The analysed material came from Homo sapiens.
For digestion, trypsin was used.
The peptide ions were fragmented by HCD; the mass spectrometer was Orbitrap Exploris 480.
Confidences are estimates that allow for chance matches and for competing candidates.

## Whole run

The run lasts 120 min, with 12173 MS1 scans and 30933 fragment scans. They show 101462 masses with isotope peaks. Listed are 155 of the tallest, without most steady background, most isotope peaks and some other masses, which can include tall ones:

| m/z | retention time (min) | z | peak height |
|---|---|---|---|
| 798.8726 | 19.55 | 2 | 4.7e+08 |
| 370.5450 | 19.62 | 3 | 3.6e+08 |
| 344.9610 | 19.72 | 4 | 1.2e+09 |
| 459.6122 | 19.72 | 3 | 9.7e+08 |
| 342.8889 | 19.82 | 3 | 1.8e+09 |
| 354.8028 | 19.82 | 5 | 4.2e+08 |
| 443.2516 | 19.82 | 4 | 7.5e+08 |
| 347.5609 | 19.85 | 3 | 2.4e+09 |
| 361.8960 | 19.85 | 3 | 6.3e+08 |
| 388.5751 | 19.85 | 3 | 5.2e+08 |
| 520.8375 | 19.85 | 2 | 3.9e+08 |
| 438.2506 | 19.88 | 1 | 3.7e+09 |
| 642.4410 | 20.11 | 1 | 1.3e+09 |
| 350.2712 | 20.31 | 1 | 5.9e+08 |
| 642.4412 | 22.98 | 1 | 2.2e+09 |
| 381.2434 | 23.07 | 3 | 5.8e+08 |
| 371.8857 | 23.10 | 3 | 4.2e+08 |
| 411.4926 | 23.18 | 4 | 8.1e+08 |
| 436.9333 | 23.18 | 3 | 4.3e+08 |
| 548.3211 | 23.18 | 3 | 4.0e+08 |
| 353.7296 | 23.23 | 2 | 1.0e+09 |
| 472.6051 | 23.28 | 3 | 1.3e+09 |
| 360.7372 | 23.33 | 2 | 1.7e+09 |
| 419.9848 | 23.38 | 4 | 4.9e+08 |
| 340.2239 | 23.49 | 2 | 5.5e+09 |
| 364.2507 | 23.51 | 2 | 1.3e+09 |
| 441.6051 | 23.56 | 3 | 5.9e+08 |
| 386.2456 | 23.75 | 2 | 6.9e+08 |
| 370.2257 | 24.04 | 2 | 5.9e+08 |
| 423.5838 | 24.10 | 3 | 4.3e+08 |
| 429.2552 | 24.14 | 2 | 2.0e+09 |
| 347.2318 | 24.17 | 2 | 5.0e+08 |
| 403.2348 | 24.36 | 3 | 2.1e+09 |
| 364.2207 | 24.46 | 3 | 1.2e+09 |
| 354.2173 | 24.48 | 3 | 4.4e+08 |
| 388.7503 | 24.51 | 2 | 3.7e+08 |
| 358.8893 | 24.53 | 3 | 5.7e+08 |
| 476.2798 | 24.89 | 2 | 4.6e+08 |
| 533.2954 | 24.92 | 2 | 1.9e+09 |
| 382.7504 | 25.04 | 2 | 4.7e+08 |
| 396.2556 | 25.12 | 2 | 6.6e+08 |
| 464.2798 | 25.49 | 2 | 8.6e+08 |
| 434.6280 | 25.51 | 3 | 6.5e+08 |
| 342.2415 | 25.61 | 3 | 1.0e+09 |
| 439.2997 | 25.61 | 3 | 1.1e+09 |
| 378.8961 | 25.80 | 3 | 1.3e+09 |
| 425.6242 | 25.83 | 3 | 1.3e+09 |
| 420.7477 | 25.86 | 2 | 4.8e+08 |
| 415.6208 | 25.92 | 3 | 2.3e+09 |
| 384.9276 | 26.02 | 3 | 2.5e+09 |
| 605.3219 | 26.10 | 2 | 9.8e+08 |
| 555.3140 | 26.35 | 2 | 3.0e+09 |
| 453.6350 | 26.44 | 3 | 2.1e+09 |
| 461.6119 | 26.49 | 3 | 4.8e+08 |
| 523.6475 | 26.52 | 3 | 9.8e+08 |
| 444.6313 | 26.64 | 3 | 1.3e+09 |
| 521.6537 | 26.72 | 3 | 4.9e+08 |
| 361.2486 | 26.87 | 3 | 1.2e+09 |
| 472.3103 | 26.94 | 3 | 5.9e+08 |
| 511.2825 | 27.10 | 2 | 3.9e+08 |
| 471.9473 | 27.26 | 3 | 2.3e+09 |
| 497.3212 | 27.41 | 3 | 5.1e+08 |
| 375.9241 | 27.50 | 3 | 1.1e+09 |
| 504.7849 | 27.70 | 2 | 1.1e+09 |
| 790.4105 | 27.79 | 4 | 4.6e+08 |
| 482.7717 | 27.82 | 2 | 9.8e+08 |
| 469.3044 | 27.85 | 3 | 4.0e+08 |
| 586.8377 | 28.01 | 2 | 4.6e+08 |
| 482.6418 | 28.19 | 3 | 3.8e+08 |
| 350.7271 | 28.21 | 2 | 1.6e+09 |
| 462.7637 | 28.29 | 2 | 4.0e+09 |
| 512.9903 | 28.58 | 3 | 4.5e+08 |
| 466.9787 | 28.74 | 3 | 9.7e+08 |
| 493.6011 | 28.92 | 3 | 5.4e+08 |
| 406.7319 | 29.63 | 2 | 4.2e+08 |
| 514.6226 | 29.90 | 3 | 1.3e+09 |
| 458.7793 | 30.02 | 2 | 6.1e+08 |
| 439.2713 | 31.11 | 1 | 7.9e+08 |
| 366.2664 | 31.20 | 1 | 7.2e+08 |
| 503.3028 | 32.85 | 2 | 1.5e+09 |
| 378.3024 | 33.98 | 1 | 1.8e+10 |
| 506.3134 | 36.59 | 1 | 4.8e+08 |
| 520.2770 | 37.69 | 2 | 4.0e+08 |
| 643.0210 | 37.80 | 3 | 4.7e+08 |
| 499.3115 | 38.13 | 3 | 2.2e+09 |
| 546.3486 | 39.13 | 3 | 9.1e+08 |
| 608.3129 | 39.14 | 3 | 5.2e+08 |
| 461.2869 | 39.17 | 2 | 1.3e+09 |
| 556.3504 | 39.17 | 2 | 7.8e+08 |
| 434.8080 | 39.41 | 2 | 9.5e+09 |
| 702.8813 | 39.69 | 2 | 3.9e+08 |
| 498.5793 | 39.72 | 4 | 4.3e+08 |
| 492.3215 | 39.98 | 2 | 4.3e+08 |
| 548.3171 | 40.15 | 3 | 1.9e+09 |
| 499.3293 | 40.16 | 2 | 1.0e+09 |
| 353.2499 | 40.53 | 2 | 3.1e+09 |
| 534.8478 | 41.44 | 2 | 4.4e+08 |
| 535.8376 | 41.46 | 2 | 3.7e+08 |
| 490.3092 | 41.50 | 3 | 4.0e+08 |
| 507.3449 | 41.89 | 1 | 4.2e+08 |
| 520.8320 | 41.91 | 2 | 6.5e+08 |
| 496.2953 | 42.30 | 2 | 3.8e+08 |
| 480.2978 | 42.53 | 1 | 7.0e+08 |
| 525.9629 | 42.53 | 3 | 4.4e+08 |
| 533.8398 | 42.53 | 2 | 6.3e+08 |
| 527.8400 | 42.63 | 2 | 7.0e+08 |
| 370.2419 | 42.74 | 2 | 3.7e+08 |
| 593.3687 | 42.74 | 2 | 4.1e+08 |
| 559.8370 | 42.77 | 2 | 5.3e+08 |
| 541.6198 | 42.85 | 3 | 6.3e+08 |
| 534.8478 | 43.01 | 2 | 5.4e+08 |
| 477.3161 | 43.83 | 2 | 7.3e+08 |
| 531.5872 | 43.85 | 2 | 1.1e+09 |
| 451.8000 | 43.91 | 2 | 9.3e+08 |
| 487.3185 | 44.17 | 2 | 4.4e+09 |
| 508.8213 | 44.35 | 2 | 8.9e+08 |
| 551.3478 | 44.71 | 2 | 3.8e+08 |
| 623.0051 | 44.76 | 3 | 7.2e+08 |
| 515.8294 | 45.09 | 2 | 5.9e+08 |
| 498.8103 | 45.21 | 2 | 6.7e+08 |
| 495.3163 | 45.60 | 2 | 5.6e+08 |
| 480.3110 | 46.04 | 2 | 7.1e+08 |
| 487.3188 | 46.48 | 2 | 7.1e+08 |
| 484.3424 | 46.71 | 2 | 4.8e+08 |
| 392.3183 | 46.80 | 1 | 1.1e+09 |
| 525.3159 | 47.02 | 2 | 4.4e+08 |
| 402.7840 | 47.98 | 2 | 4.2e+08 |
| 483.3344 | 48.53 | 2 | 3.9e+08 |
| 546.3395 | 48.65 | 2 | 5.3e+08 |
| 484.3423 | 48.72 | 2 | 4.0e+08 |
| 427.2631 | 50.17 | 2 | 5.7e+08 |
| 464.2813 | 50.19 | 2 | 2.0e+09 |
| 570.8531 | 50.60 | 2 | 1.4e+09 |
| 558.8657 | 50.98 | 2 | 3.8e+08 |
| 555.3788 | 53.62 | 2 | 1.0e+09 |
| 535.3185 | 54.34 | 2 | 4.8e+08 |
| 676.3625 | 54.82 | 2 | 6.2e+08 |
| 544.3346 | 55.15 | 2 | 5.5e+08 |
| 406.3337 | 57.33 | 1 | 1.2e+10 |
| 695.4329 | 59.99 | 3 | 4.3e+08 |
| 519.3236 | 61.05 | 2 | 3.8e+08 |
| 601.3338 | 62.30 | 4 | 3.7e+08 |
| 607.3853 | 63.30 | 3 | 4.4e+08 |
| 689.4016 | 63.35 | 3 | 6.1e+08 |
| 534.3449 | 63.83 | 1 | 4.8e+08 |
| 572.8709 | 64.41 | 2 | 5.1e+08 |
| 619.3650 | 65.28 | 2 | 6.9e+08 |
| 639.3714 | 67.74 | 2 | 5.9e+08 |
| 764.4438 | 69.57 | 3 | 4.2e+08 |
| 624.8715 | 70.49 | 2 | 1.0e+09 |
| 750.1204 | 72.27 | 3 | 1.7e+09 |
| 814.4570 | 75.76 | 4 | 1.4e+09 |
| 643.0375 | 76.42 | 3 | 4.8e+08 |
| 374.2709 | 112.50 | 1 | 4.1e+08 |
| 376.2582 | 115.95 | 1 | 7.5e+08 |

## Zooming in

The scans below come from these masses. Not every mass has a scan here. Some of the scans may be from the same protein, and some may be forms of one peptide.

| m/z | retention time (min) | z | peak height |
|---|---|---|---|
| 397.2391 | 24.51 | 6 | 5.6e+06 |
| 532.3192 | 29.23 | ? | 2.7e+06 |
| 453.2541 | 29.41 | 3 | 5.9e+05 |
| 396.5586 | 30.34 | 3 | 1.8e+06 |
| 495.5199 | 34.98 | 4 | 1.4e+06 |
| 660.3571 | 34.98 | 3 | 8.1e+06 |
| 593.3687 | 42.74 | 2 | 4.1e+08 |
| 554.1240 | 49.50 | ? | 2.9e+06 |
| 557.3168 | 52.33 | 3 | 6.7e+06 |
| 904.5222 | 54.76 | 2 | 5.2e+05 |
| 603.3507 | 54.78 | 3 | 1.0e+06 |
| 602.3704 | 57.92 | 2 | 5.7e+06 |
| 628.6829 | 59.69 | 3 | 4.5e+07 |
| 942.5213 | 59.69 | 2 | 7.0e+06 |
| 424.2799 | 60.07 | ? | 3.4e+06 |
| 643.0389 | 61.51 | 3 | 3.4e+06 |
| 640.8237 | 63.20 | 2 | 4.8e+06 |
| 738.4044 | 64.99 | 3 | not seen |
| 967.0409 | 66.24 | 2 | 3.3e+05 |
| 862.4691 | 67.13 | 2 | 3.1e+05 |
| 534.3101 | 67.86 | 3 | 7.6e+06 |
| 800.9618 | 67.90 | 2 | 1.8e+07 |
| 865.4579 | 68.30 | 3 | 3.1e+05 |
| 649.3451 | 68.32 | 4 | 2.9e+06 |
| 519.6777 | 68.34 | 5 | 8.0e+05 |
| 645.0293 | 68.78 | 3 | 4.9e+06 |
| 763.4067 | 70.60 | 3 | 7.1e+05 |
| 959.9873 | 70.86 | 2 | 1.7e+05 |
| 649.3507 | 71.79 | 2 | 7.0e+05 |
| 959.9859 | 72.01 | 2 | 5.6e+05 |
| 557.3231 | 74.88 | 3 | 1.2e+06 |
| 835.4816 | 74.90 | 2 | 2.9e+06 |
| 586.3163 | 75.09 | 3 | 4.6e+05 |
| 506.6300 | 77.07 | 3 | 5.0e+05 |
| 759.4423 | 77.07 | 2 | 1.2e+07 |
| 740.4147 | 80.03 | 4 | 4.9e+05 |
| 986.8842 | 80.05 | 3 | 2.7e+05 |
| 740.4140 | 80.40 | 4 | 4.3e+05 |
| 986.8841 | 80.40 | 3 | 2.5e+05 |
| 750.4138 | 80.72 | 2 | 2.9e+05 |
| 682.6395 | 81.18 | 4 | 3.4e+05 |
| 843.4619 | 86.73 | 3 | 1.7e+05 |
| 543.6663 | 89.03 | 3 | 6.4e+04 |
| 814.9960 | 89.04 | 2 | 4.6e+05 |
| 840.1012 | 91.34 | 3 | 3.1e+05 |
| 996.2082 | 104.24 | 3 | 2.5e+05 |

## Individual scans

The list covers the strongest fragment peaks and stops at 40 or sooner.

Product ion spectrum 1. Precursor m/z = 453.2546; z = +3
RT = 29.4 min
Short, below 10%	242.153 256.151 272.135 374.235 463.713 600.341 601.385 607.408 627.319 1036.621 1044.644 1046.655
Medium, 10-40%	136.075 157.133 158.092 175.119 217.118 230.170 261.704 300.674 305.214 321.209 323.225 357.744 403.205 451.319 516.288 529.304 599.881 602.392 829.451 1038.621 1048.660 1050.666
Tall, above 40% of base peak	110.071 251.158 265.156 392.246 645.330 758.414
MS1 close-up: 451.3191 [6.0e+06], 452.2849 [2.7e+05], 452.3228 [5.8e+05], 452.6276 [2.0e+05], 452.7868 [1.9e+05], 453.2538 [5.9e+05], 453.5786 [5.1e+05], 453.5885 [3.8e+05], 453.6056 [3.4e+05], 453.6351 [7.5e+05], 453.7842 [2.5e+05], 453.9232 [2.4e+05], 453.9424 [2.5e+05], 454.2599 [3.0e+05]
Annotated peaks: {"110.071": "Imm-H", "158.092": "y1-NH3", "175.119": "y1", "256.151": "b2-H2O^2+", "265.156": "b2^2+", "272.135": "y2-NH3", "300.674": "b3^2+", "305.214": "tag ion", "392.246": "b1", "403.205": "y3", "516.288": "y4", "529.304": "b2", "600.341": "b3", "645.330": "y5", "758.414": "y6", "829.451": "y7"}
Ranked matches:
- [TMTpro]-SHALQ[Deamidated]LNNR, almost certain
From: Complement C4-A (C4A, P0C0L4) (or a close relative)

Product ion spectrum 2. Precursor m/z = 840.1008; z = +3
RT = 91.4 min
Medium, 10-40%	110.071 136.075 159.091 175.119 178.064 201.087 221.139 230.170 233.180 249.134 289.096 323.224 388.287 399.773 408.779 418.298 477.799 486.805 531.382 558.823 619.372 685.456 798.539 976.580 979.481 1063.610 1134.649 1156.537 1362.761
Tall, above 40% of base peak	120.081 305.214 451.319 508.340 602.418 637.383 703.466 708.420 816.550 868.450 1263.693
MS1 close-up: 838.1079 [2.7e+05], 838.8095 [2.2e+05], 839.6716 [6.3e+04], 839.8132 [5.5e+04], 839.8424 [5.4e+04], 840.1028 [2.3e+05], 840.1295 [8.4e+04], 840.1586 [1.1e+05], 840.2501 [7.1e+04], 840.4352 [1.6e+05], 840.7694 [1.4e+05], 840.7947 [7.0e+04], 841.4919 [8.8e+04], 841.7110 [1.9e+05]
Annotated peaks: {"201.087": "internal-AE", "289.096": "internal-C[Carbamidomethyl]Q", "305.214": "tag ion", "418.298": "b1", "451.319": "y1", "508.340": "y2", "531.382": "b2", "602.418": "b3", "619.372": "y3-H2O", "637.383": "y3", "685.456": "b4-H2O", "703.466": "b4", "708.420": "y4", "798.539": "b5-H2O", "816.550": "b5", "868.450": "y5", "976.580": "b6", "979.481": "y6-NH3", "1063.610": "b7", "1134.649": "b8", "1156.537": "y7", "1263.693": "b9", "1362.761": "b10"}
Ranked matches:
- [TMTpro]-LLATLC[Carbamidomethyl]SAEVC[Carbamidomethyl]QC[Carbamidomethyl]AEGK[TMTpro], almost certain
From: Complement C4-A (C4A, P0C0L4) (or a close relative)

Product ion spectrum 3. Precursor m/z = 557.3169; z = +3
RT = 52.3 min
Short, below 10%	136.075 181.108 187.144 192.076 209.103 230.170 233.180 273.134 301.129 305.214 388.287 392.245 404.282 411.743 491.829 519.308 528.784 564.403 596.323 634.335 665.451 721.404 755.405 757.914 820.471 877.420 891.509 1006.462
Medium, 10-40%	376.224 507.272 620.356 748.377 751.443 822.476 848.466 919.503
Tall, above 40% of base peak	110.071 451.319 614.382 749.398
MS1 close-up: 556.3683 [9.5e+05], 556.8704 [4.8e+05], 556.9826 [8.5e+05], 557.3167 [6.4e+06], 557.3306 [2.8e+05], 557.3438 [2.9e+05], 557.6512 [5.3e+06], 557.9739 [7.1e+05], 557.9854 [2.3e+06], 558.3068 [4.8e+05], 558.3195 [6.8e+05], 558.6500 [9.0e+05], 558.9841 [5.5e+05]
Annotated peaks: {"110.071": "Imm-H", "136.075": "Imm-Y", "181.108": "internal-AH-CO", "209.103": "internal-AH", "273.134": "internal-HY-CO", "301.129": "internal-HY", "305.214": "tag ion", "376.224": "y3^2+", "392.245": "b1", "411.743": "y4^2+", "451.319": "y1", "507.272": "b2", "528.784": "b7^2+", "614.382": "y2", "620.356": "b3", "721.404": "a4", "749.398": "b4", "751.443": "y3", "820.471": "a5", "822.476": "y4", "848.466": "b5", "891.509": "a6", "919.503": "b6"}
Ranked matches:
- [TMTpro]-SDLEVAHYK[TMTpro], almost certain
From: Complement component C8 beta chain (C8B, P07358)

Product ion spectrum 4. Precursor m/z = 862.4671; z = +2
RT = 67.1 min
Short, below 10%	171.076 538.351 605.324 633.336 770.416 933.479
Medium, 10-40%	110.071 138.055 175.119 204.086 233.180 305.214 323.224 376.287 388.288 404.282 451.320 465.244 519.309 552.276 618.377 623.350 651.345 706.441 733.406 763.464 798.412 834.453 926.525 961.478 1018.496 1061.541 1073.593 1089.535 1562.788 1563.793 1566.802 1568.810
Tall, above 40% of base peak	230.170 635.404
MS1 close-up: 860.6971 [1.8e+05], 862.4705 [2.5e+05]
Annotated peaks: {"305.214": "tag ion", "451.320": "y1", "465.244": "b1", "538.351": "y2", "552.276": "b2", "618.377": "y3-NH3", "623.350": "a3", "633.336": "b3-H2O", "635.404": "y3", "651.345": "b3", "706.441": "y4", "763.464": "y5", "770.416": "a4", "798.412": "b4", "926.525": "y6", "933.479": "a5", "961.478": "b5", "1018.496": "b6", "1061.541": "a7", "1073.593": "y7", "1089.535": "b7"}
Ranked matches:
- [TMTpro]-C[Carbamidomethyl]SVFYGAPSK[TMTpro], almost certain
From: Complement C4-A (C4A, P0C0L4) (or a close relative)

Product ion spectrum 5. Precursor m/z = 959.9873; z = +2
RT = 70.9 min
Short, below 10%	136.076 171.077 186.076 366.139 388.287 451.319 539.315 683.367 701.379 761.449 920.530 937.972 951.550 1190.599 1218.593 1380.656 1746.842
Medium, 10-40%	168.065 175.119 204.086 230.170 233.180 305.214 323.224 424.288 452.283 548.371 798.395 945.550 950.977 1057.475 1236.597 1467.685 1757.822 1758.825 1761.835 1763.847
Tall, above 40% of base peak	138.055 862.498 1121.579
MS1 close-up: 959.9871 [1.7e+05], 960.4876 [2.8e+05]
Annotated peaks: {"175.119": "y1", "305.214": "tag ion", "424.288": "a1", "452.283": "b1", "539.315": "b2", "683.367": "b4", "761.449": "y7", "798.395": "b5", "862.498": "y8", "950.977": "p-H2O^2+", "1057.475": "b8", "1121.579": "y11", "1218.593": "y12-H2O", "1236.597": "y12", "1380.656": "y14", "1467.685": "y15"}
Ranked matches:
- [TMTpro]-FSGSN[Deamidated]SGN[Deamidated]TATLTISR, highly likely
From: Immunoglobulin lambda variable 3-9 (IGLV3-9, A0A075B6K5) (or a close relative)

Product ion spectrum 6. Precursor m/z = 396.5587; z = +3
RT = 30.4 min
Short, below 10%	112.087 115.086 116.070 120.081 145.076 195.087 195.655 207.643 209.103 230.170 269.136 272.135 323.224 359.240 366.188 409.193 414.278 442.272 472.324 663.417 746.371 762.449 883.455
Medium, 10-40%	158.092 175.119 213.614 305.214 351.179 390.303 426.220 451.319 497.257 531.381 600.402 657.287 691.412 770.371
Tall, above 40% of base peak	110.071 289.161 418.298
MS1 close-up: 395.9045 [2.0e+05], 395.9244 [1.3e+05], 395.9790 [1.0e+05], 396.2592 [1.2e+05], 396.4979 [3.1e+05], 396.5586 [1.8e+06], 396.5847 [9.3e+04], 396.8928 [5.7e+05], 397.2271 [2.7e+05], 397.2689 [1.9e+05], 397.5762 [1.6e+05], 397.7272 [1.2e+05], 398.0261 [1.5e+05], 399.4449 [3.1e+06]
Annotated peaks: {"110.071": "Imm-H", "112.087": "Imm-R-NH3", "158.092": "y1-NH3", "175.119": "y1", "195.087": "internal-HG", "209.103": "internal-AH", "213.614": "y4^2+", "272.135": "y3-NH3", "289.161": "y3", "305.214": "tag ion", "390.303": "a1", "409.193": "y4-NH3", "418.298": "b1", "426.220": "y4", "497.257": "y5", "531.381": "b2", "657.287": "y6", "663.417": "a3", "691.412": "b3", "762.449": "b4", "770.371": "y7"}
Ranked matches:
- [TMTpro]-ILC[Carbamidomethyl]AHGGR, almost certain
From: Zinc finger CCCH-type antiviral protein 1 (ZC3HAV1, Q7Z2W4)

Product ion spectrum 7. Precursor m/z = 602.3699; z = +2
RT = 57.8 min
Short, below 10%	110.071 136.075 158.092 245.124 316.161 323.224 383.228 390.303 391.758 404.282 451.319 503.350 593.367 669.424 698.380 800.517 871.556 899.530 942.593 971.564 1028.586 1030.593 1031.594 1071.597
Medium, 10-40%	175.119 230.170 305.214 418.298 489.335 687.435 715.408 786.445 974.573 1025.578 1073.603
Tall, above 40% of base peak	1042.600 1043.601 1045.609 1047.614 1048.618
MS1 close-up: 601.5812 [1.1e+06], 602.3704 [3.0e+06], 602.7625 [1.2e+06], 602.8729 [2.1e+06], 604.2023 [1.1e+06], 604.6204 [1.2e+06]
Annotated peaks: {"158.092": "y1-NH3", "175.119": "y1", "245.124": "y2-NH3", "305.214": "tag ion", "316.161": "y3-NH3", "383.228": "internal-APTL", "390.303": "a1", "418.298": "b1", "489.335": "b2", "593.367": "p-H2O^2+", "669.424": "b4-H2O", "687.435": "b4", "698.380": "y7-NH3", "715.408": "y7", "786.445": "y8", "800.517": "b5", "871.556": "b6", "942.593": "b7"}
Ranked matches:
- [TMTpro]-LAPTLAASR, almost certain
From: Complement C4-A (C4A, P0C0L4) (or a close relative)

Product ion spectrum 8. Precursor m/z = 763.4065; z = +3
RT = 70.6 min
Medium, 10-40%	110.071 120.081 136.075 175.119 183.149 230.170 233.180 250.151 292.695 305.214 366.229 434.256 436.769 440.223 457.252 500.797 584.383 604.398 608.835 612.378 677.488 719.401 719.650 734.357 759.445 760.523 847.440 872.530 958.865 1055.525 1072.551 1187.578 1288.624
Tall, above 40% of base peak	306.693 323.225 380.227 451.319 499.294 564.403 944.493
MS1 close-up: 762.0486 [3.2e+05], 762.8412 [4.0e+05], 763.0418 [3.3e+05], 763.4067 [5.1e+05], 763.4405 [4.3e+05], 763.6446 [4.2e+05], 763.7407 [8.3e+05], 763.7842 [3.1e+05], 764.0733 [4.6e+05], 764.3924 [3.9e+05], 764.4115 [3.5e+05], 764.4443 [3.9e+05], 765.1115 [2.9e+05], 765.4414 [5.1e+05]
Annotated peaks: {"110.071": "Imm-H", "120.081": "Imm-F", "136.075": "Imm-Y", "175.119": "y1", "250.151": "b2^2+", "305.214": "tag ion", "306.693": "b3^2+", "380.227": "b4^2+", "436.769": "b5^2+", "440.223": "y4-NH3", "457.252": "y4", "499.294": "b2", "500.797": "b6^2+", "584.383": "a3", "608.835": "b8^2+", "612.378": "b3", "734.357": "y6", "759.445": "b4", "847.440": "y7", "872.530": "b5", "944.493": "y8", "1055.525": "y9-NH3", "1072.551": "y9", "1187.578": "y10", "1288.624": "y11"}
Ranked matches:
- [TMTpro]-GHLFLQTDQPIYNPGQR, almost certain
From: Complement C4-A (C4A, P0C0L4) (or a close relative)

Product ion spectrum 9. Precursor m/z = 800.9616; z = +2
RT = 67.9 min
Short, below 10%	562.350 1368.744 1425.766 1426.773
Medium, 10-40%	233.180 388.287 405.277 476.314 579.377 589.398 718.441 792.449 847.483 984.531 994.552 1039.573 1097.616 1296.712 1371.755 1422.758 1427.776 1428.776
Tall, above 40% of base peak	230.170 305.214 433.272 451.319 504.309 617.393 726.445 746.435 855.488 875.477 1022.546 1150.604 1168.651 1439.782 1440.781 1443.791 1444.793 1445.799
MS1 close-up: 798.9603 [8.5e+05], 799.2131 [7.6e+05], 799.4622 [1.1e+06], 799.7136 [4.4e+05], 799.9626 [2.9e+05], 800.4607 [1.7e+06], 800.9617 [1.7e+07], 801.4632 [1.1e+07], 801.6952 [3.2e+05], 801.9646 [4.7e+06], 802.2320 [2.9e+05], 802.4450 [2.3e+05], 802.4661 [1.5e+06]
Annotated peaks: {"305.214": "tag ion", "405.277": "a1", "433.272": "b1", "451.319": "y1", "476.314": "a2", "504.309": "b2", "562.350": "y2-NH3", "579.377": "y2", "589.398": "a3", "617.393": "b3", "718.441": "a4", "726.445": "y3", "746.435": "b4", "792.449": "p-NH3^2+", "847.483": "a5", "855.488": "y4", "875.477": "b5", "984.531": "y5", "994.552": "a6", "1022.546": "b6", "1097.616": "y6", "1150.604": "b7", "1168.651": "y7"}
Ranked matches:
- [TMTpro]-QALEEFQK[TMTpro], almost certain
From: Complement component C8 beta chain (C8B, P07358)

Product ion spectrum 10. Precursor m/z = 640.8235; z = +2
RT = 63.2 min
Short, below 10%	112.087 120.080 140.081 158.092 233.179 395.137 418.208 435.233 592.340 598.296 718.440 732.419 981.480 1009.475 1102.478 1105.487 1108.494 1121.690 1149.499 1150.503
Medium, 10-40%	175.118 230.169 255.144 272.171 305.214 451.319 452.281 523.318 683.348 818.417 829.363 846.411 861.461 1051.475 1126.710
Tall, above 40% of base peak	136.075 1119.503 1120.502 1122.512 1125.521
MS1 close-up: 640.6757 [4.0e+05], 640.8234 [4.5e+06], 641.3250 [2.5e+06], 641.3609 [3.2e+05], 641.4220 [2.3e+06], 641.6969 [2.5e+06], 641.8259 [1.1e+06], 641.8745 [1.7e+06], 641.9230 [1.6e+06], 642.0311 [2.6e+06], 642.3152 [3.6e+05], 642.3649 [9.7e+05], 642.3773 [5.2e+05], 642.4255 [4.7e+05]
Annotated peaks: {"112.087": "Imm-R-NH3", "120.080": "Imm-F", "136.075": "Imm-Y", "158.092": "y1-NH3", "175.118": "y1", "255.144": "y2-NH3", "272.171": "y2", "305.214": "tag ion", "395.137": "internal-AC[Carbamidomethyl]Y", "418.208": "y3-NH3", "435.233": "y3", "452.281": "b1", "523.318": "b2", "598.296": "y4", "683.348": "b3", "818.417": "a4", "829.363": "y6", "846.411": "b4", "981.480": "a5", "1009.475": "b5"}
Ranked matches:
- [TMTpro]-FAC[Carbamidomethyl]YYPR, almost certain
From: Complement C4-A (C4A, P0C0L4) (or a close relative)

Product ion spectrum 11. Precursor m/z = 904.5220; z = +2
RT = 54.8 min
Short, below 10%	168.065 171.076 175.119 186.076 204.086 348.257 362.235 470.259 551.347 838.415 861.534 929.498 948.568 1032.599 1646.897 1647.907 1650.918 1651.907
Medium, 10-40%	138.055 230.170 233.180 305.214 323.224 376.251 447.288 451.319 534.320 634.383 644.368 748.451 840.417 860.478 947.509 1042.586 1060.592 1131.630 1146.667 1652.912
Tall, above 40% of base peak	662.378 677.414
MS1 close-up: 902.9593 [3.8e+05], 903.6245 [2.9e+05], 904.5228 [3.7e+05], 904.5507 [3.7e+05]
Annotated peaks: {"305.214": "tag ion", "348.257": "a1", "376.251": "b1", "447.288": "b2", "451.319": "y1", "470.259": "internal-PTSLA", "534.320": "b3", "634.383": "a4", "644.368": "b4-H2O", "662.378": "b4", "677.414": "y3", "748.451": "y4", "860.478": "b6", "861.534": "y5", "929.498": "b7-H2O", "947.509": "b7", "948.568": "y6", "1032.599": "a8", "1042.586": "b8-H2O", "1060.592": "b8", "1131.630": "b9", "1146.667": "y8"}
Ranked matches:
- [TMTpro]-AASQPTSLAPEK[TMTpro], almost certain
From: Membrane-bound acylglycerophosphatidylinositol O-acyltransferase MBOAT7 (MBOAT7, Q96N66)

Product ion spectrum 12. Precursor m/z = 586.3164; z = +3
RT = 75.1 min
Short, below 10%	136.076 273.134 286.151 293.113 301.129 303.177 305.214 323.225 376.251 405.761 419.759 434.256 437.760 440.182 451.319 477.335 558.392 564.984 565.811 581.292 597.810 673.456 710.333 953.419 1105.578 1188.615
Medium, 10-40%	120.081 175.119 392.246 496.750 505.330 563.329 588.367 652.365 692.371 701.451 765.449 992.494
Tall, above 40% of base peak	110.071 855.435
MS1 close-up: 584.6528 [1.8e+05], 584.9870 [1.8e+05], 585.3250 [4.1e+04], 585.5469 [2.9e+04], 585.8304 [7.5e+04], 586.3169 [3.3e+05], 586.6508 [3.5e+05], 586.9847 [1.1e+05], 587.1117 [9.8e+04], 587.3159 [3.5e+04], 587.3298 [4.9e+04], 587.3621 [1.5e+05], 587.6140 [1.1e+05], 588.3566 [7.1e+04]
Annotated peaks: {"110.071": "Imm-H", "120.081": "Imm-F", "136.076": "Imm-Y", "175.119": "y1", "273.134": "internal-HY-CO", "286.151": "y2-NH3", "293.113": "internal-YE", "301.129": "internal-HY", "303.177": "y2", "305.214": "tag ion", "392.246": "b1", "440.182": "internal-YEF", "477.335": "a2", "496.750": "y7^2+", "505.330": "b2", "563.329": "y4", "564.984": "p-CH4SO^3+", "588.367": "b3-CH4SO", "597.810": "b7^2+", "652.365": "b3", "692.371": "y5", "701.451": "b4-CH4SO", "765.449": "b4", "855.435": "y6", "992.494": "y7", "1105.578": "y8", "1188.615": "y9-CH4SO"}
Ranked matches:
- [TMTpro]-SLM[Oxidation]LHYEFLQR, almost certain
From: Complement component C8 beta chain (C8B, P07358)

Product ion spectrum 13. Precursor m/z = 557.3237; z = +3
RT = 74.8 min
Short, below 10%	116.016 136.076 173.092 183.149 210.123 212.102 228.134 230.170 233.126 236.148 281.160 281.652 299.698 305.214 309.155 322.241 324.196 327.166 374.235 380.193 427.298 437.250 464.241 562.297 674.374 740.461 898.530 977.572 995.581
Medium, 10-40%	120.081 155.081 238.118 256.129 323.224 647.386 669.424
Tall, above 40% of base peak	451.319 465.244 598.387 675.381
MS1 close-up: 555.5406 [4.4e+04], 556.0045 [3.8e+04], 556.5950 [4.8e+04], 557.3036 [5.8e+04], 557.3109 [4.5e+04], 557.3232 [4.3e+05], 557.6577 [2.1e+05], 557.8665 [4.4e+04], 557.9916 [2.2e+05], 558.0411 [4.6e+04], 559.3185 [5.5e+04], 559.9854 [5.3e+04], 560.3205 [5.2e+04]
Annotated peaks: {"120.081": "Imm-F", "155.081": "internal-PG", "173.092": "internal-TA", "238.118": "internal-PGT-H2O", "256.129": "internal-PGT", "299.698": "y2^2+", "305.214": "tag ion", "327.166": "internal-PGTA", "437.250": "a1", "451.319": "y1", "465.244": "b1", "562.297": "b2", "598.387": "y2", "647.386": "a3", "669.424": "y3", "675.381": "b3", "740.461": "y4", "898.530": "y6", "977.572": "y7-H2O", "995.581": "y7"}
Ranked matches:
- [TMTpro]-C[Carbamidomethyl]PLPGTAAFK[TMTpro], almost certain
From: Latent-transforming growth factor beta-binding protein 1 (LTBP1, Q14766)

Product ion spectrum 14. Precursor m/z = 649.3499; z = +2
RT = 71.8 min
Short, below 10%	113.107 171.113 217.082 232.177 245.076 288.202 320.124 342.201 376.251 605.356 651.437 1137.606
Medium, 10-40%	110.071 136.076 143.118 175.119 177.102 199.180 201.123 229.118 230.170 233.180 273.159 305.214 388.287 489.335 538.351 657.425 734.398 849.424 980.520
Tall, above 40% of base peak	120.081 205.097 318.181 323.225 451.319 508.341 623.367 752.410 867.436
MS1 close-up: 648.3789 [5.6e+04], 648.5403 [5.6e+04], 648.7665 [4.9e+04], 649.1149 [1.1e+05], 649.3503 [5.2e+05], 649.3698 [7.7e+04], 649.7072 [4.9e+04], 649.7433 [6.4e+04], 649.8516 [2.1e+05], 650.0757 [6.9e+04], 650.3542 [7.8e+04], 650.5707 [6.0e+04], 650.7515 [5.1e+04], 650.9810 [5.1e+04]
Annotated peaks: {"120.081": "Imm-F", "143.118": "internal-GL-CO", "171.113": "internal-GL", "177.102": "a2", "201.123": "internal-LD-CO", "205.097": "b2", "217.082": "internal-DE-CO", "229.118": "internal-LD", "245.076": "internal-DE", "305.214": "tag ion", "318.181": "b3", "342.201": "internal-LLD", "451.319": "y1", "508.341": "y2", "605.356": "y3-H2O", "623.367": "y3", "734.398": "y4-H2O", "752.410": "y4", "849.424": "y5-H2O", "867.436": "y5", "980.520": "y6"}
Ranked matches:
- FGLLDEDGK[TMTpro], almost certain
From: Complement C4-A (C4A, P0C0L4) (or a close relative)

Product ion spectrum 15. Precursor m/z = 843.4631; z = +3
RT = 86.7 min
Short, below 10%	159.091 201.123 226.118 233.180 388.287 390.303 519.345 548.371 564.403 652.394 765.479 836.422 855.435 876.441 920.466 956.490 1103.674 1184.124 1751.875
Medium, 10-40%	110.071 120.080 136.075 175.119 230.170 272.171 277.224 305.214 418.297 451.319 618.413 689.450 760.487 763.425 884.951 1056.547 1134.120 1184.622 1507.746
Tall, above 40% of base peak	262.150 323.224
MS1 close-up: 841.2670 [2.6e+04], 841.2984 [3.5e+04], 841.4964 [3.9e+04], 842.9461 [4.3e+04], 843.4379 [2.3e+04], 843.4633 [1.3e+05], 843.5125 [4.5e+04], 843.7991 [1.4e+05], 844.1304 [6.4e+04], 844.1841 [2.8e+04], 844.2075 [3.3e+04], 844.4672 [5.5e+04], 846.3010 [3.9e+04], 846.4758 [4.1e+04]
Annotated peaks: {"120.080": "Imm-F", "175.119": "y1", "201.123": "internal-TV", "262.150": "y2", "305.214": "tag ion", "390.303": "a1", "418.297": "b1", "519.345": "b2", "618.413": "b3", "689.450": "b4", "760.487": "b5", "836.422": "y16^2+", "855.435": "y7-NH3", "876.441": "y17-NH3^2+", "884.951": "y17^2+", "920.466": "y18^2+", "1134.120": "b20^2+", "1751.875": "y17-NH3"}
Ranked matches:
- [TMTpro]-LTVAAPPSGGPGFLSIERPDSR, highly likely
From: Complement C4-A (C4A, P0C0L4) (or a close relative)

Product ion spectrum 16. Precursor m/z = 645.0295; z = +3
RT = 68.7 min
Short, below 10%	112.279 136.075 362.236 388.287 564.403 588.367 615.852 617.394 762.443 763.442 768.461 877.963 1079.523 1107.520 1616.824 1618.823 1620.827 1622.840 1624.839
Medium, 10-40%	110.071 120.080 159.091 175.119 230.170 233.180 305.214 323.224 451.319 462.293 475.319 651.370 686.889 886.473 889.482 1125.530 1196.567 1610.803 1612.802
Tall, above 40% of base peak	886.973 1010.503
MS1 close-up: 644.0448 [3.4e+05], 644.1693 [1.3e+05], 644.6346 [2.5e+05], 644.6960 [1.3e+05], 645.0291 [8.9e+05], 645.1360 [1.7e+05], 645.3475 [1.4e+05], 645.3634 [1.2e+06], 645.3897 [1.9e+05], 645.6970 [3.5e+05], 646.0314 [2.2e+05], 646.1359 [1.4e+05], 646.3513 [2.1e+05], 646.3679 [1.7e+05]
Annotated peaks: {"136.075": "Imm-Y", "159.091": "Imm-W", "175.119": "y1", "305.214": "tag ion", "462.293": "b3^2+", "615.852": "b6^2+", "651.370": "b7^2+", "686.889": "b8^2+", "1010.503": "y9", "1107.520": "y10-H2O", "1125.530": "y10", "1196.567": "y11"}
Ranked matches:
- [TMTpro]-K[TMTpro]ADGSYAAWLSR, almost certain
From: Complement C4-A (C4A, P0C0L4) (or a close relative)

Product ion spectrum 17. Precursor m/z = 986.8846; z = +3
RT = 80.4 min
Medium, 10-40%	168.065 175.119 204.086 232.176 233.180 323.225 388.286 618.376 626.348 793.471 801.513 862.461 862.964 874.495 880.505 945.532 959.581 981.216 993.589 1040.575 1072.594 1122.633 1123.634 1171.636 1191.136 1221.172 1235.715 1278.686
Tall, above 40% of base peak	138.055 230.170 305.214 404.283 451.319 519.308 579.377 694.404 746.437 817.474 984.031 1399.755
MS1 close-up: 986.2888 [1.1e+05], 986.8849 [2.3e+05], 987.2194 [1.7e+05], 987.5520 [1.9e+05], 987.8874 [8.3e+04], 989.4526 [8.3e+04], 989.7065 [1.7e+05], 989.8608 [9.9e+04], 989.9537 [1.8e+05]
Annotated peaks: {"305.214": "tag ion", "404.283": "b1", "451.319": "y1", "519.308": "b2", "579.377": "y3", "618.376": "b3", "694.404": "y4", "746.437": "b4", "793.471": "y5", "817.474": "b5", "862.461": "b11^2+", "862.964": "b11^2+ isotope", "874.495": "b6", "880.505": "y6", "945.532": "b7", "981.216": "p-NH3^3+", "993.589": "y7", "1122.633": "y8", "1235.715": "y9"}
Ranked matches:
- [TMTpro]-VDVQAGAC[Carbamidomethyl]EGK[TMTpro]LELSVDGAK[TMTpro], almost certain
From: Complement C4-A (C4A, P0C0L4) (or a close relative)

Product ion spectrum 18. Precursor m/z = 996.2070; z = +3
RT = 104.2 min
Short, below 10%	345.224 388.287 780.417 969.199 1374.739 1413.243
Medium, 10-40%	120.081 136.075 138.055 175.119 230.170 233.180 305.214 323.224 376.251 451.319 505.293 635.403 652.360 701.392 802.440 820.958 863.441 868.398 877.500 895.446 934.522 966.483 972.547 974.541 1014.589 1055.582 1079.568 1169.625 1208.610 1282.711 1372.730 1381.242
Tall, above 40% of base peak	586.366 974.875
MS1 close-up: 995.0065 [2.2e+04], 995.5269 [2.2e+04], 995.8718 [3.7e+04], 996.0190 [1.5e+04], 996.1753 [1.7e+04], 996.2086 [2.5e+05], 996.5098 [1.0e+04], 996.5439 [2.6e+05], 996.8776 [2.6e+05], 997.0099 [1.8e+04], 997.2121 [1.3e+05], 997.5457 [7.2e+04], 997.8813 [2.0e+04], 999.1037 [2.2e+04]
Annotated peaks: {"120.081": "Imm-F", "175.119": "y1", "305.214": "tag ion", "345.224": "y3", "376.251": "b1", "505.293": "b2", "586.366": "y5", "652.360": "b3", "701.392": "y6", "780.417": "b4", "802.440": "y7", "820.958": "b9^2+", "877.500": "b10^2+", "895.446": "b5", "934.522": "b11^2+", "966.483": "b6", "972.547": "y9", "974.875": "p-CH4SO^3+", "1055.582": "y10-CH4SO", "1079.568": "b7", "1169.625": "y11-CH4SO", "1208.610": "b8", "1282.711": "y12-CH4SO"}
Ranked matches:
- [TMTpro]-AEFQDALEK[TMTpro]LNM[Oxidation]GITDLQGLR, almost certain
From: Complement C4-A (C4A, P0C0L4) (or a close relative)

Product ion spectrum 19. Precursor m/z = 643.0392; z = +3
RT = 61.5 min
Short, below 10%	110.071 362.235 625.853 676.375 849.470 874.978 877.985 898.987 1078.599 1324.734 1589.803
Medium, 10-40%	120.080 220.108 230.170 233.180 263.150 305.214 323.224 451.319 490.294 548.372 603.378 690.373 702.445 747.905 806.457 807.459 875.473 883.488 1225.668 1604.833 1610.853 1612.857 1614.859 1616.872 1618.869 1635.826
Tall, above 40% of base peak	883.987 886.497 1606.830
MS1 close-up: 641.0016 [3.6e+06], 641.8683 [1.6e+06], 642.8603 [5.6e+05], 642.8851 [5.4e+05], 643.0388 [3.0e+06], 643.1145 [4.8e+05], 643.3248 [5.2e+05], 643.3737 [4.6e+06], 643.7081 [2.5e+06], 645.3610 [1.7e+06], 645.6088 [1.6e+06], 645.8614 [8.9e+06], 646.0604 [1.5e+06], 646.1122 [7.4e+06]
Annotated peaks: {"120.080": "Imm-F", "305.214": "tag ion", "362.235": "b1", "451.319": "y1", "490.294": "b2", "548.372": "y2", "603.378": "b3", "625.853": "b8^2+", "690.373": "b9^2+", "702.445": "b4", "1078.599": "y6", "1225.668": "y7", "1324.734": "y8"}
Ranked matches:
- [TMTpro]-GQIVFMNREPK[TMTpro], almost certain
From: Complement C4-A (C4A, P0C0L4) (or a close relative)

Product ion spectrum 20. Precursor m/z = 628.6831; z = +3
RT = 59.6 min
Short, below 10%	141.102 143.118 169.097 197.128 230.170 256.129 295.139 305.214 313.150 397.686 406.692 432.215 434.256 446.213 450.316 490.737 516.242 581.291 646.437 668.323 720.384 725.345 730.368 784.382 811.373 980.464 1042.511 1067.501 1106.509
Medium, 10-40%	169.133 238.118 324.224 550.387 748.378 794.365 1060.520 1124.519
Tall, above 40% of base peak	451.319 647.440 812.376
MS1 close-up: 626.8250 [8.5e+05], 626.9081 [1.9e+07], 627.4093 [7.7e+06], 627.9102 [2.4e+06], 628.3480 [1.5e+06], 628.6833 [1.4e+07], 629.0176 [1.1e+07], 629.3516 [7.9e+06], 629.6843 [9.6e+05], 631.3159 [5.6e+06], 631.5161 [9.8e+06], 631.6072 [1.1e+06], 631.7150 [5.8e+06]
Annotated peaks: {"141.102": "internal-PA-CO", "169.097": "internal-PA", "169.133": "internal-PV-CO", "197.128": "internal-PV", "238.118": "internal-SPA-H2O", "256.129": "internal-SPA", "305.214": "tag ion", "313.150": "internal-GSPA", "324.224": "y3^2+", "434.256": "b1", "451.319": "y1", "550.387": "y2", "581.291": "b2", "647.440": "y3", "668.323": "b3", "725.345": "b4", "748.378": "b5-CH4SO", "784.382": "a5", "794.365": "b5-H2O", "812.376": "b5", "980.464": "b7", "1060.520": "b9-CH4SO", "1067.501": "b8", "1106.509": "b9-H2O", "1124.519": "b9"}
Ranked matches:
- [TMTpro]-EM[Oxidation]SGSPASGIPVK[TMTpro], almost certain
From: Complement C4-A (C4A, P0C0L4) (or a close relative)

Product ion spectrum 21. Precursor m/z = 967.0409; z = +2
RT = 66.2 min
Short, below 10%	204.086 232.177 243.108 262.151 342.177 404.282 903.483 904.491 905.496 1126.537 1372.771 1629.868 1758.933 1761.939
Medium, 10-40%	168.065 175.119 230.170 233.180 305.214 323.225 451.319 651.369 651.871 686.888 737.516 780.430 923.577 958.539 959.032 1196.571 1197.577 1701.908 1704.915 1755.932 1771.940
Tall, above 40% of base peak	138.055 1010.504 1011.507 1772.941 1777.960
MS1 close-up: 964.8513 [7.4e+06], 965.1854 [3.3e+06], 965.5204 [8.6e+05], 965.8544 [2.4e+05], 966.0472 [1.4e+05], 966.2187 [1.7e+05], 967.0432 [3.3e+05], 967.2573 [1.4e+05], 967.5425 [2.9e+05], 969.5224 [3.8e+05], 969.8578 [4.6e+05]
Same neutral mass as scan 16, at another charge, but 2 min earlier. Shared peaks include that scan's b7^2+, b8^2+, y1, y9 and y11.
Annotated peaks: {"175.119": "y1", "262.151": "y2", "305.214": "tag ion", "651.369": "b7^2+", "651.871": "b7^2+ isotope", "686.888": "b8^2+", "737.516": "b1", "923.577": "b3", "1010.504": "y9", "1011.507": "y9 isotope", "1196.571": "y11", "1372.771": "b8"}
Ranked matches:
- [TMTpro]-K[TMTpro]ADGSYAAWLSR, almost certain
From: Complement C4-A (C4A, P0C0L4) (or a close relative)

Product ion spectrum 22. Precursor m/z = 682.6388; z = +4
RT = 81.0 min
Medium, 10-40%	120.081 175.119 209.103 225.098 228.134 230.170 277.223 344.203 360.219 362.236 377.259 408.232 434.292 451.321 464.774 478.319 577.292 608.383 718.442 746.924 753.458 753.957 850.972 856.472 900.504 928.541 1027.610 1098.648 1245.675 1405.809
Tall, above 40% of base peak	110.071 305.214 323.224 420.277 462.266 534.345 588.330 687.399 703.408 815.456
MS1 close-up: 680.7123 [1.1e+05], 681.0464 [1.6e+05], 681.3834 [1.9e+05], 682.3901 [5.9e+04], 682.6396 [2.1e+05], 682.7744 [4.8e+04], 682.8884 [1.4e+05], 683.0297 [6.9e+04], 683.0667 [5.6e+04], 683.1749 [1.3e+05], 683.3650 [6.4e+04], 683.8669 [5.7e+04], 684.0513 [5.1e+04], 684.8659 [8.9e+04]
Annotated peaks: {"110.071": "Imm-H", "175.119": "y1", "209.103": "internal-AH", "225.098": "internal-HS", "228.134": "internal-VQ", "305.214": "tag ion", "362.236": "b1", "462.266": "y4", "577.292": "y5", "588.330": "b3", "687.399": "b4", "703.408": "y9^2+", "746.924": "y10^2+", "815.456": "b5", "850.972": "y12^2+", "900.504": "y13^2+", "928.541": "b6", "1027.610": "b7", "1098.648": "b8", "1405.809": "y9"}
Ranked matches:
- [TMTpro]-GPEVQLVAHSPWLK[TMTpro]DSLSR, almost certain
From: Complement C4-A (C4A, P0C0L4) (or a close relative)

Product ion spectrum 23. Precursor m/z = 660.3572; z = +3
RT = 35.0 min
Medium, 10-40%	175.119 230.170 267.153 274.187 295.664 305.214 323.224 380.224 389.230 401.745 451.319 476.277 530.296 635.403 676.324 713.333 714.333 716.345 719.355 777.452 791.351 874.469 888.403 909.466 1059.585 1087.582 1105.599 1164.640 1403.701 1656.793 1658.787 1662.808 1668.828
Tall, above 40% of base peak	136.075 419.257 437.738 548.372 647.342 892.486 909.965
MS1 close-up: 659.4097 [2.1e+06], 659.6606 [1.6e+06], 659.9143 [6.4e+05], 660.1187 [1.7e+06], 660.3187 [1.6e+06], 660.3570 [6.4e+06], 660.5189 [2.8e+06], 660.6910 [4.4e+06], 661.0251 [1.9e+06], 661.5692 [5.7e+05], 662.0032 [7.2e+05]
Annotated peaks: {"305.214": "tag ion", "380.224": "b4^2+", "419.257": "b1", "437.738": "b5^2+", "451.319": "y1", "548.372": "y2", "635.403": "y3", "716.345": "b10^2+", "874.469": "b5", "892.486": "y5", "1059.585": "a7", "1087.582": "b7", "1105.599": "y7"}
Ranked matches:
- [TMTpro]-NPSRN[Deamidated]NVPC[Carbamidomethyl]SPK[TMTpro], almost certain
From: Complement C4-A (C4A, P0C0L4) (or a close relative)

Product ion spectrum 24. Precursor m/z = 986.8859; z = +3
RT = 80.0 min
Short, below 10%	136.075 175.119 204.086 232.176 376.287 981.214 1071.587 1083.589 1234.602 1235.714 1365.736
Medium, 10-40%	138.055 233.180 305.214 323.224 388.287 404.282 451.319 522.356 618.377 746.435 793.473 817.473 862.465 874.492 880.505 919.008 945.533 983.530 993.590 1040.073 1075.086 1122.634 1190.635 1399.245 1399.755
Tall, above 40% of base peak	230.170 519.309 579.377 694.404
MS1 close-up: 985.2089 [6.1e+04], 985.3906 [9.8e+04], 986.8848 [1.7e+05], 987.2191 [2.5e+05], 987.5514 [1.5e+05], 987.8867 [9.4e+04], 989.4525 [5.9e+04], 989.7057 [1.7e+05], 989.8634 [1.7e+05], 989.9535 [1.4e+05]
The same precursor as scan 17 and at about the same time. Shared peaks include that scan's y1, y3, y4, y5, y6, y7, y8 and y9.
Annotated peaks: {"305.214": "tag ion", "376.287": "a1", "404.282": "b1", "451.319": "y1", "519.309": "b2", "522.356": "y2", "579.377": "y3", "618.377": "b3", "694.404": "y4", "746.435": "b4", "793.473": "y5", "817.473": "b5", "862.465": "b11^2+", "874.492": "b6", "880.505": "y6", "919.008": "b12^2+", "945.533": "b7", "981.214": "p-NH3^3+", "983.530": "b13^2+", "993.590": "y7", "1040.073": "b14^2+", "1071.587": "y15^2+", "1083.589": "b15^2+", "1122.634": "y8", "1190.635": "b17^2+", "1234.602": "b9", "1235.714": "y9"}
Ranked matches:
- [TMTpro]-VDVQAGAC[Carbamidomethyl]EGK[TMTpro]LELSVDGAK[TMTpro], almost certain
From: Complement C4-A (C4A, P0C0L4) (or a close relative)

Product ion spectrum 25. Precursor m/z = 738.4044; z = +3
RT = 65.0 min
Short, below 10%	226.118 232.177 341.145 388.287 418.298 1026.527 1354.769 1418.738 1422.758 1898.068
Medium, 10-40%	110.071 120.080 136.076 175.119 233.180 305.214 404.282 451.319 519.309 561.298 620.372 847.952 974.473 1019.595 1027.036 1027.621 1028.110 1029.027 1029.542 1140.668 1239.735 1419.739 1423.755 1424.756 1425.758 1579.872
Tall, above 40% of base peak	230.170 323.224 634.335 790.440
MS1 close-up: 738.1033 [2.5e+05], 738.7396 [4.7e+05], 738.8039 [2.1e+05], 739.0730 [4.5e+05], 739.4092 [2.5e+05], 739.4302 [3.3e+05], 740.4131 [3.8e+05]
Annotated peaks: {"120.080": "Imm-F", "175.119": "y1", "226.118": "internal-PQ", "305.214": "tag ion", "341.145": "internal-DPQ", "404.282": "b1", "519.309": "b2", "561.298": "y5", "620.372": "y8^2+", "634.335": "b3", "790.440": "y11^2+", "847.952": "y12^2+", "974.473": "b6", "1140.668": "y7", "1239.735": "y8", "1354.769": "y9", "1579.872": "y11"}
Ranked matches:
- [TMTpro]-VDDPQDVFK[TMTpro]PTTSR, almost certain
From: SUN domain-containing protein 1 (SUN1, O94901)

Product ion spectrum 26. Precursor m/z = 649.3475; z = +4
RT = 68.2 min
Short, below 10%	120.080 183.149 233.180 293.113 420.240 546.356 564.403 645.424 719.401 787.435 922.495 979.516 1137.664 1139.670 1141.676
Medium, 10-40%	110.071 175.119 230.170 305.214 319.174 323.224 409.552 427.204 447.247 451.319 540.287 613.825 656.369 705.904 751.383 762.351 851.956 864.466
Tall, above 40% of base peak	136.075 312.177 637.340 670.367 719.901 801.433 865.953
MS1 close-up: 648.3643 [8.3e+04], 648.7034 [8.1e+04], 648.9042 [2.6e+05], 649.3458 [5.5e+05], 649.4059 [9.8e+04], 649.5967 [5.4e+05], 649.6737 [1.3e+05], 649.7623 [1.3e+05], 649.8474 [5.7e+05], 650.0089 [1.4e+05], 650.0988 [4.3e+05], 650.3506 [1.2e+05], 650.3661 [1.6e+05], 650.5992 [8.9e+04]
Annotated peaks: {"110.071": "Imm-H", "136.075": "Imm-Y", "175.119": "y1", "293.113": "internal-YE", "305.214": "tag ion", "312.177": "y2", "319.174": "y5^2+", "409.552": "b8^3+", "427.204": "y3", "447.247": "b9^3+", "540.287": "y4", "613.825": "b8^2+", "637.340": "y5", "670.367": "b9^2+", "719.901": "b10^2+", "751.383": "y6", "801.433": "b11^2+", "864.466": "y7", "865.953": "b12^2+", "922.495": "b13^2+", "979.516": "b14^2+"}
Ranked matches:
- [TMTpro]-EGAIHREELVYELNPLDHR, almost certain
From: Complement C4-A (C4A, P0C0L4) (or a close relative)

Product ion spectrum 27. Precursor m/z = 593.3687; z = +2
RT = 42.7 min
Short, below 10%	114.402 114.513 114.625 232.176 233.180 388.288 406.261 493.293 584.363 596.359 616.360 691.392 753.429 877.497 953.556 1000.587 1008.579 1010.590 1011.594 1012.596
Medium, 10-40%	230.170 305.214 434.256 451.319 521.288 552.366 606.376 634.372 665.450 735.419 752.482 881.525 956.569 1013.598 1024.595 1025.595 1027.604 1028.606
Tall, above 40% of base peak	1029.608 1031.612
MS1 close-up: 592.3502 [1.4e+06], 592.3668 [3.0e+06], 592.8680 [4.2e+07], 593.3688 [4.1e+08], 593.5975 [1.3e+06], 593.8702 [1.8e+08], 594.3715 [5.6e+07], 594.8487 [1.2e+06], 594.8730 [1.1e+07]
Annotated peaks: -
Ranked matches: no peptide assigned

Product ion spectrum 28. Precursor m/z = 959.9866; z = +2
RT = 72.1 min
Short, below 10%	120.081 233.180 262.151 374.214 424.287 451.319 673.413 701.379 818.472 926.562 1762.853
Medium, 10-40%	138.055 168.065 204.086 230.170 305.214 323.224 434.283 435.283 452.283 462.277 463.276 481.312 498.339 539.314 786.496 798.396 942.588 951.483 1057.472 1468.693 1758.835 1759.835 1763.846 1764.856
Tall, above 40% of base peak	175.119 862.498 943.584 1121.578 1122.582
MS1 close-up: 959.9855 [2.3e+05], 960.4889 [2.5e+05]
Same precursor as scan 5. Recurring here: that scan's b1, b2, b5, b8, y1, y8 and y11.
Annotated peaks: {"120.081": "Imm-F", "175.119": "y1", "262.151": "y2", "305.214": "tag ion", "424.287": "a1", "452.283": "b1", "539.314": "b2", "798.396": "b5", "862.498": "y8", "1057.472": "b8", "1121.578": "y11"}
Ranked matches:
- [TMTpro]-FSGSN[Deamidated]SGN[Deamidated]TATLTISR, more likely than not
From: Immunoglobulin lambda variable 3-9 (IGLV3-9, A0A075B6K5) (or a close relative), if the peptide is right

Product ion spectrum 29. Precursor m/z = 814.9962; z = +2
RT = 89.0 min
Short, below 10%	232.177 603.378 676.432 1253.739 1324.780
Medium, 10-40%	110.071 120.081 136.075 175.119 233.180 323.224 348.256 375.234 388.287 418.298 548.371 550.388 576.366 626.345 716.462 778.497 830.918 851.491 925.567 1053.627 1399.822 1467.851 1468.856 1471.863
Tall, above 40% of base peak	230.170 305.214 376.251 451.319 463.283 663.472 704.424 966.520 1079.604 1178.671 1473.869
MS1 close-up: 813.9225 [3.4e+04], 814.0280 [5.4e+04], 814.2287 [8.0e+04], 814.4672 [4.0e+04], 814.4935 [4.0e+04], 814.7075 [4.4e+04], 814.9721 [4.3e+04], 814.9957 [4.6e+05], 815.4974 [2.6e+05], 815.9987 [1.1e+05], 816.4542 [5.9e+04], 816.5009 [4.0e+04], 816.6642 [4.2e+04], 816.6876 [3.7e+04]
Annotated peaks: {"120.081": "Imm-F", "305.214": "tag ion", "348.256": "a1", "376.251": "b1", "451.319": "y1", "463.283": "b2", "548.371": "a3", "550.388": "y2", "576.366": "b3", "663.472": "y3", "676.432": "a4", "704.424": "b4", "778.497": "y4", "851.491": "b5", "925.567": "y5", "966.520": "b6", "1053.627": "y6", "1079.604": "b7", "1178.671": "b8", "1253.739": "y8"}
Ranked matches:
- [TMTpro]-ASLQFDLVK[TMTpro], almost certain
From: Complement C1q tumor necrosis factor-related protein 5 (C1QTNF5, Q9BXJ0)

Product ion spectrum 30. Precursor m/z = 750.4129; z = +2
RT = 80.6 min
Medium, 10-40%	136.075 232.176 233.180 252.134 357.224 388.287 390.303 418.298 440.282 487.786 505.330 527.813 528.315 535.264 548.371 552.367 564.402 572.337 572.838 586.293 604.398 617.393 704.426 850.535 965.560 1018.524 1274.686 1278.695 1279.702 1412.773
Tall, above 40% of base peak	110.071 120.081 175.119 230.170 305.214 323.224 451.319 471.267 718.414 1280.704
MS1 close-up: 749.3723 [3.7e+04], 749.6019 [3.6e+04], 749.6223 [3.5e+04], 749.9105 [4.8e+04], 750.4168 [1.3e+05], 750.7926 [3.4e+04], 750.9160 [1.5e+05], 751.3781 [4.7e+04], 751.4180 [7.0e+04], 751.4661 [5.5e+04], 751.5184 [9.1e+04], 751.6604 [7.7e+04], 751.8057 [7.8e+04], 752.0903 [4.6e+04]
Annotated peaks: {"120.081": "Imm-F", "175.119": "y1", "305.214": "tag ion", "357.224": "y3-CH4SO", "390.303": "a1", "418.298": "b1", "471.267": "y4-CH4SO", "505.330": "b2", "535.264": "y4", "586.293": "y5-CH4SO", "604.398": "b3", "718.414": "p-CH4SO^2+", "850.535": "b5", "965.560": "b6", "1018.524": "y9-CH4SO"}
Ranked matches:
- [TMTpro]-LSVFVN[Deamidated]NM[Oxidation]VR, almost certain
From: Cathepsin F (CTSF, Q9UBX1)

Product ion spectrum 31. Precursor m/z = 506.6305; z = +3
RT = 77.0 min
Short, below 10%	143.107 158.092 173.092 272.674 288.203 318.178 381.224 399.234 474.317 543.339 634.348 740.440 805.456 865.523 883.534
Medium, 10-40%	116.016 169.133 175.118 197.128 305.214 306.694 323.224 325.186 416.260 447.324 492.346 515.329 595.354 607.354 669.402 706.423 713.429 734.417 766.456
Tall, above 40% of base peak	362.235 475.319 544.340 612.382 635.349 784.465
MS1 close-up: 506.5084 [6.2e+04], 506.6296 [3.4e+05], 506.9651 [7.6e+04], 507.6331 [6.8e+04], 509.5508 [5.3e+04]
Annotated peaks: {"158.092": "y1-NH3", "169.133": "internal-PV-CO", "173.092": "internal-AT", "175.118": "y1", "197.128": "internal-PV", "288.203": "y2", "305.214": "tag ion", "306.694": "y5^2+", "325.186": "internal-PVQ", "362.235": "b1", "399.234": "y3-NH3", "416.260": "y3", "447.324": "a2", "475.319": "b2", "515.329": "y4", "595.354": "y5-NH3", "607.354": "a3", "612.382": "y5", "635.349": "b3", "706.423": "a4", "713.429": "y6", "734.417": "b4", "766.456": "y7-H2O", "784.465": "y7", "805.456": "b5", "865.523": "y8-H2O", "883.534": "y8"}
Ranked matches:
- [TMTpro]-GLC[Carbamidomethyl]VATPVQLR, almost certain
From: Complement C4-A (C4A, P0C0L4) (or a close relative)

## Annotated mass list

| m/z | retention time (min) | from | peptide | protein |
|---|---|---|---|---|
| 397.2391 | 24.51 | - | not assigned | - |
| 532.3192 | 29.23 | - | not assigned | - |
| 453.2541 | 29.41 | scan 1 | [TMTpro]-SHALQ[Deamidated]LNNR | C4A (or a close relative) |
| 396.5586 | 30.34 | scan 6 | [TMTpro]-ILC[Carbamidomethyl]AHGGR | ZC3HAV1 |
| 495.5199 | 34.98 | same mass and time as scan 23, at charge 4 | [TMTpro]-NPSRN[Deamidated]NVPC[Carbamidomethyl]SPK[TMTpro] | C4A (or a close relative) |
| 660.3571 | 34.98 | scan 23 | [TMTpro]-NPSRN[Deamidated]NVPC[Carbamidomethyl]SPK[TMTpro] | C4A (or a close relative) |
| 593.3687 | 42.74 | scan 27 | not assigned | - |
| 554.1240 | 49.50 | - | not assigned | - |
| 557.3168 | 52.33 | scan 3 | [TMTpro]-SDLEVAHYK[TMTpro] | C8B |
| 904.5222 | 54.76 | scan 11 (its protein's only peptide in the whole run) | [TMTpro]-AASQPTSLAPEK[TMTpro] | MBOAT7 (rests on one peptide) |
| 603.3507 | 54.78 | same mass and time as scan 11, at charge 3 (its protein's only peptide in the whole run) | [TMTpro]-AASQPTSLAPEK[TMTpro] | MBOAT7 (rests on one peptide) |
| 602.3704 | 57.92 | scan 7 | [TMTpro]-LAPTLAASR | C4A (or a close relative) |
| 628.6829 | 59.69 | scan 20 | [TMTpro]-EM[Oxidation]SGSPASGIPVK[TMTpro] | C4A (or a close relative) |
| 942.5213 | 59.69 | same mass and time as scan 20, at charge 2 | [TMTpro]-EM[Oxidation]SGSPASGIPVK[TMTpro] | C4A (or a close relative) |
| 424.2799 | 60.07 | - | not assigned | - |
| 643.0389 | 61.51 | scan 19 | [TMTpro]-GQIVFMNREPK[TMTpro] | C4A (or a close relative) |
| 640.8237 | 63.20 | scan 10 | [TMTpro]-FAC[Carbamidomethyl]YYPR | C4A (or a close relative) |
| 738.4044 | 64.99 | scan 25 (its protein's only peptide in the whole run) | [TMTpro]-VDDPQDVFK[TMTpro]PTTSR | SUN1 (rests on one peptide) |
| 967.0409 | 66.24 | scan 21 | [TMTpro]-K[TMTpro]ADGSYAAWLSR | C4A (or a close relative) |
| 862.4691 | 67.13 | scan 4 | [TMTpro]-C[Carbamidomethyl]SVFYGAPSK[TMTpro] | C4A (or a close relative) |
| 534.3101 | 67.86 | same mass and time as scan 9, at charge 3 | [TMTpro]-QALEEFQK[TMTpro] | C8B |
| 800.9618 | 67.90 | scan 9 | [TMTpro]-QALEEFQK[TMTpro] | C8B |
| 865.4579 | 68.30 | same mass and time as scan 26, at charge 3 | [TMTpro]-EGAIHREELVYELNPLDHR | C4A (or a close relative) |
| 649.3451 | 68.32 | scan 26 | [TMTpro]-EGAIHREELVYELNPLDHR | C4A (or a close relative) |
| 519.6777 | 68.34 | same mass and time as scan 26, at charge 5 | [TMTpro]-EGAIHREELVYELNPLDHR | C4A (or a close relative) |
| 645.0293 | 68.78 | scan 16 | [TMTpro]-K[TMTpro]ADGSYAAWLSR | C4A (or a close relative) |
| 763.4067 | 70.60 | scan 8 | [TMTpro]-GHLFLQTDQPIYNPGQR | C4A (or a close relative) |
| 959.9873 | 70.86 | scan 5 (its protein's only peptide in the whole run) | [TMTpro]-FSGSN[Deamidated]SGN[Deamidated]TATLTISR | IGLV3-9 (or a close relative) (rests on one peptide) |
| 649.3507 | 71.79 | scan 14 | FGLLDEDGK[TMTpro] | C4A (or a close relative) |
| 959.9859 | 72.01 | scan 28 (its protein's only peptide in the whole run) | [TMTpro]-FSGSN[Deamidated]SGN[Deamidated]TATLTISR (uncertain) | IGLV3-9 (or a close relative), if the peptide is right (rests on one peptide) |
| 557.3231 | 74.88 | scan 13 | [TMTpro]-C[Carbamidomethyl]PLPGTAAFK[TMTpro] | LTBP1 |
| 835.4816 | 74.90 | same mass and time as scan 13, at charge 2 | [TMTpro]-C[Carbamidomethyl]PLPGTAAFK[TMTpro] | LTBP1 |
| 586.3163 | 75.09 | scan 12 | [TMTpro]-SLM[Oxidation]LHYEFLQR | C8B |
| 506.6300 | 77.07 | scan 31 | [TMTpro]-GLC[Carbamidomethyl]VATPVQLR | C4A (or a close relative) |
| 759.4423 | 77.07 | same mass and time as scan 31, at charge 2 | [TMTpro]-GLC[Carbamidomethyl]VATPVQLR | C4A (or a close relative) |
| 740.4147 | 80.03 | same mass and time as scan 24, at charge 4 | [TMTpro]-VDVQAGAC[Carbamidomethyl]EGK[TMTpro]LELSVDGAK[TMTpro] | C4A (or a close relative) |
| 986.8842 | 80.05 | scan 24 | [TMTpro]-VDVQAGAC[Carbamidomethyl]EGK[TMTpro]LELSVDGAK[TMTpro] | C4A (or a close relative) |
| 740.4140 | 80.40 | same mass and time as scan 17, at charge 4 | [TMTpro]-VDVQAGAC[Carbamidomethyl]EGK[TMTpro]LELSVDGAK[TMTpro] | C4A (or a close relative) |
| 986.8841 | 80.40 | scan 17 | [TMTpro]-VDVQAGAC[Carbamidomethyl]EGK[TMTpro]LELSVDGAK[TMTpro] | C4A (or a close relative) |
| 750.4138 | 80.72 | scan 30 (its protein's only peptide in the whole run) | [TMTpro]-LSVFVN[Deamidated]NM[Oxidation]VR | CTSF (rests on one peptide) |
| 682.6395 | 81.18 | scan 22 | [TMTpro]-GPEVQLVAHSPWLK[TMTpro]DSLSR | C4A (or a close relative) |
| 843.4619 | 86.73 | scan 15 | [TMTpro]-LTVAAPPSGGPGFLSIERPDSR | C4A (or a close relative) |
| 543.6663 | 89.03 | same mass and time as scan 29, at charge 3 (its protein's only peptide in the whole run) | [TMTpro]-ASLQFDLVK[TMTpro] | C1QTNF5 (rests on one peptide) |
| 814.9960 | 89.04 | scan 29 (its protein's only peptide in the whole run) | [TMTpro]-ASLQFDLVK[TMTpro] | C1QTNF5 (rests on one peptide) |
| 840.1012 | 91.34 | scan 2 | [TMTpro]-LLATLC[Carbamidomethyl]SAEVC[Carbamidomethyl]QC[Carbamidomethyl]AEGK[TMTpro] | C4A (or a close relative) |
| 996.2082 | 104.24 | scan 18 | [TMTpro]-AEFQDALEK[TMTpro]LNM[Oxidation]GITDLQGLR | C4A (or a close relative) |

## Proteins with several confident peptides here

- Scans 1, 2, 4, 7, 8, 10, 14, 15, 16, 17, 18, 19, 20, 21, 22, 23, 24, 26 and 31: 17 peptides of Complement C4-A (C4A, P0C0L4). These scans cover residues 60-71, 105-123, 139-155, 284-292, 317-337, 392-404, 460-481, 513-523, 560-579, 818-828, 936-954, 1018-1026, 1061-1072, 1341-1349, 1566-1575, 1578-1594 and 1616-1622 of its 1744 residues. Each could also come from a close relative.
- Scans 3, 9 and 12: 3 peptides of Complement component C8 beta chain (C8B, P07358). These scans cover residues 297-305, 310-320 and 491-498 of its 591 residues.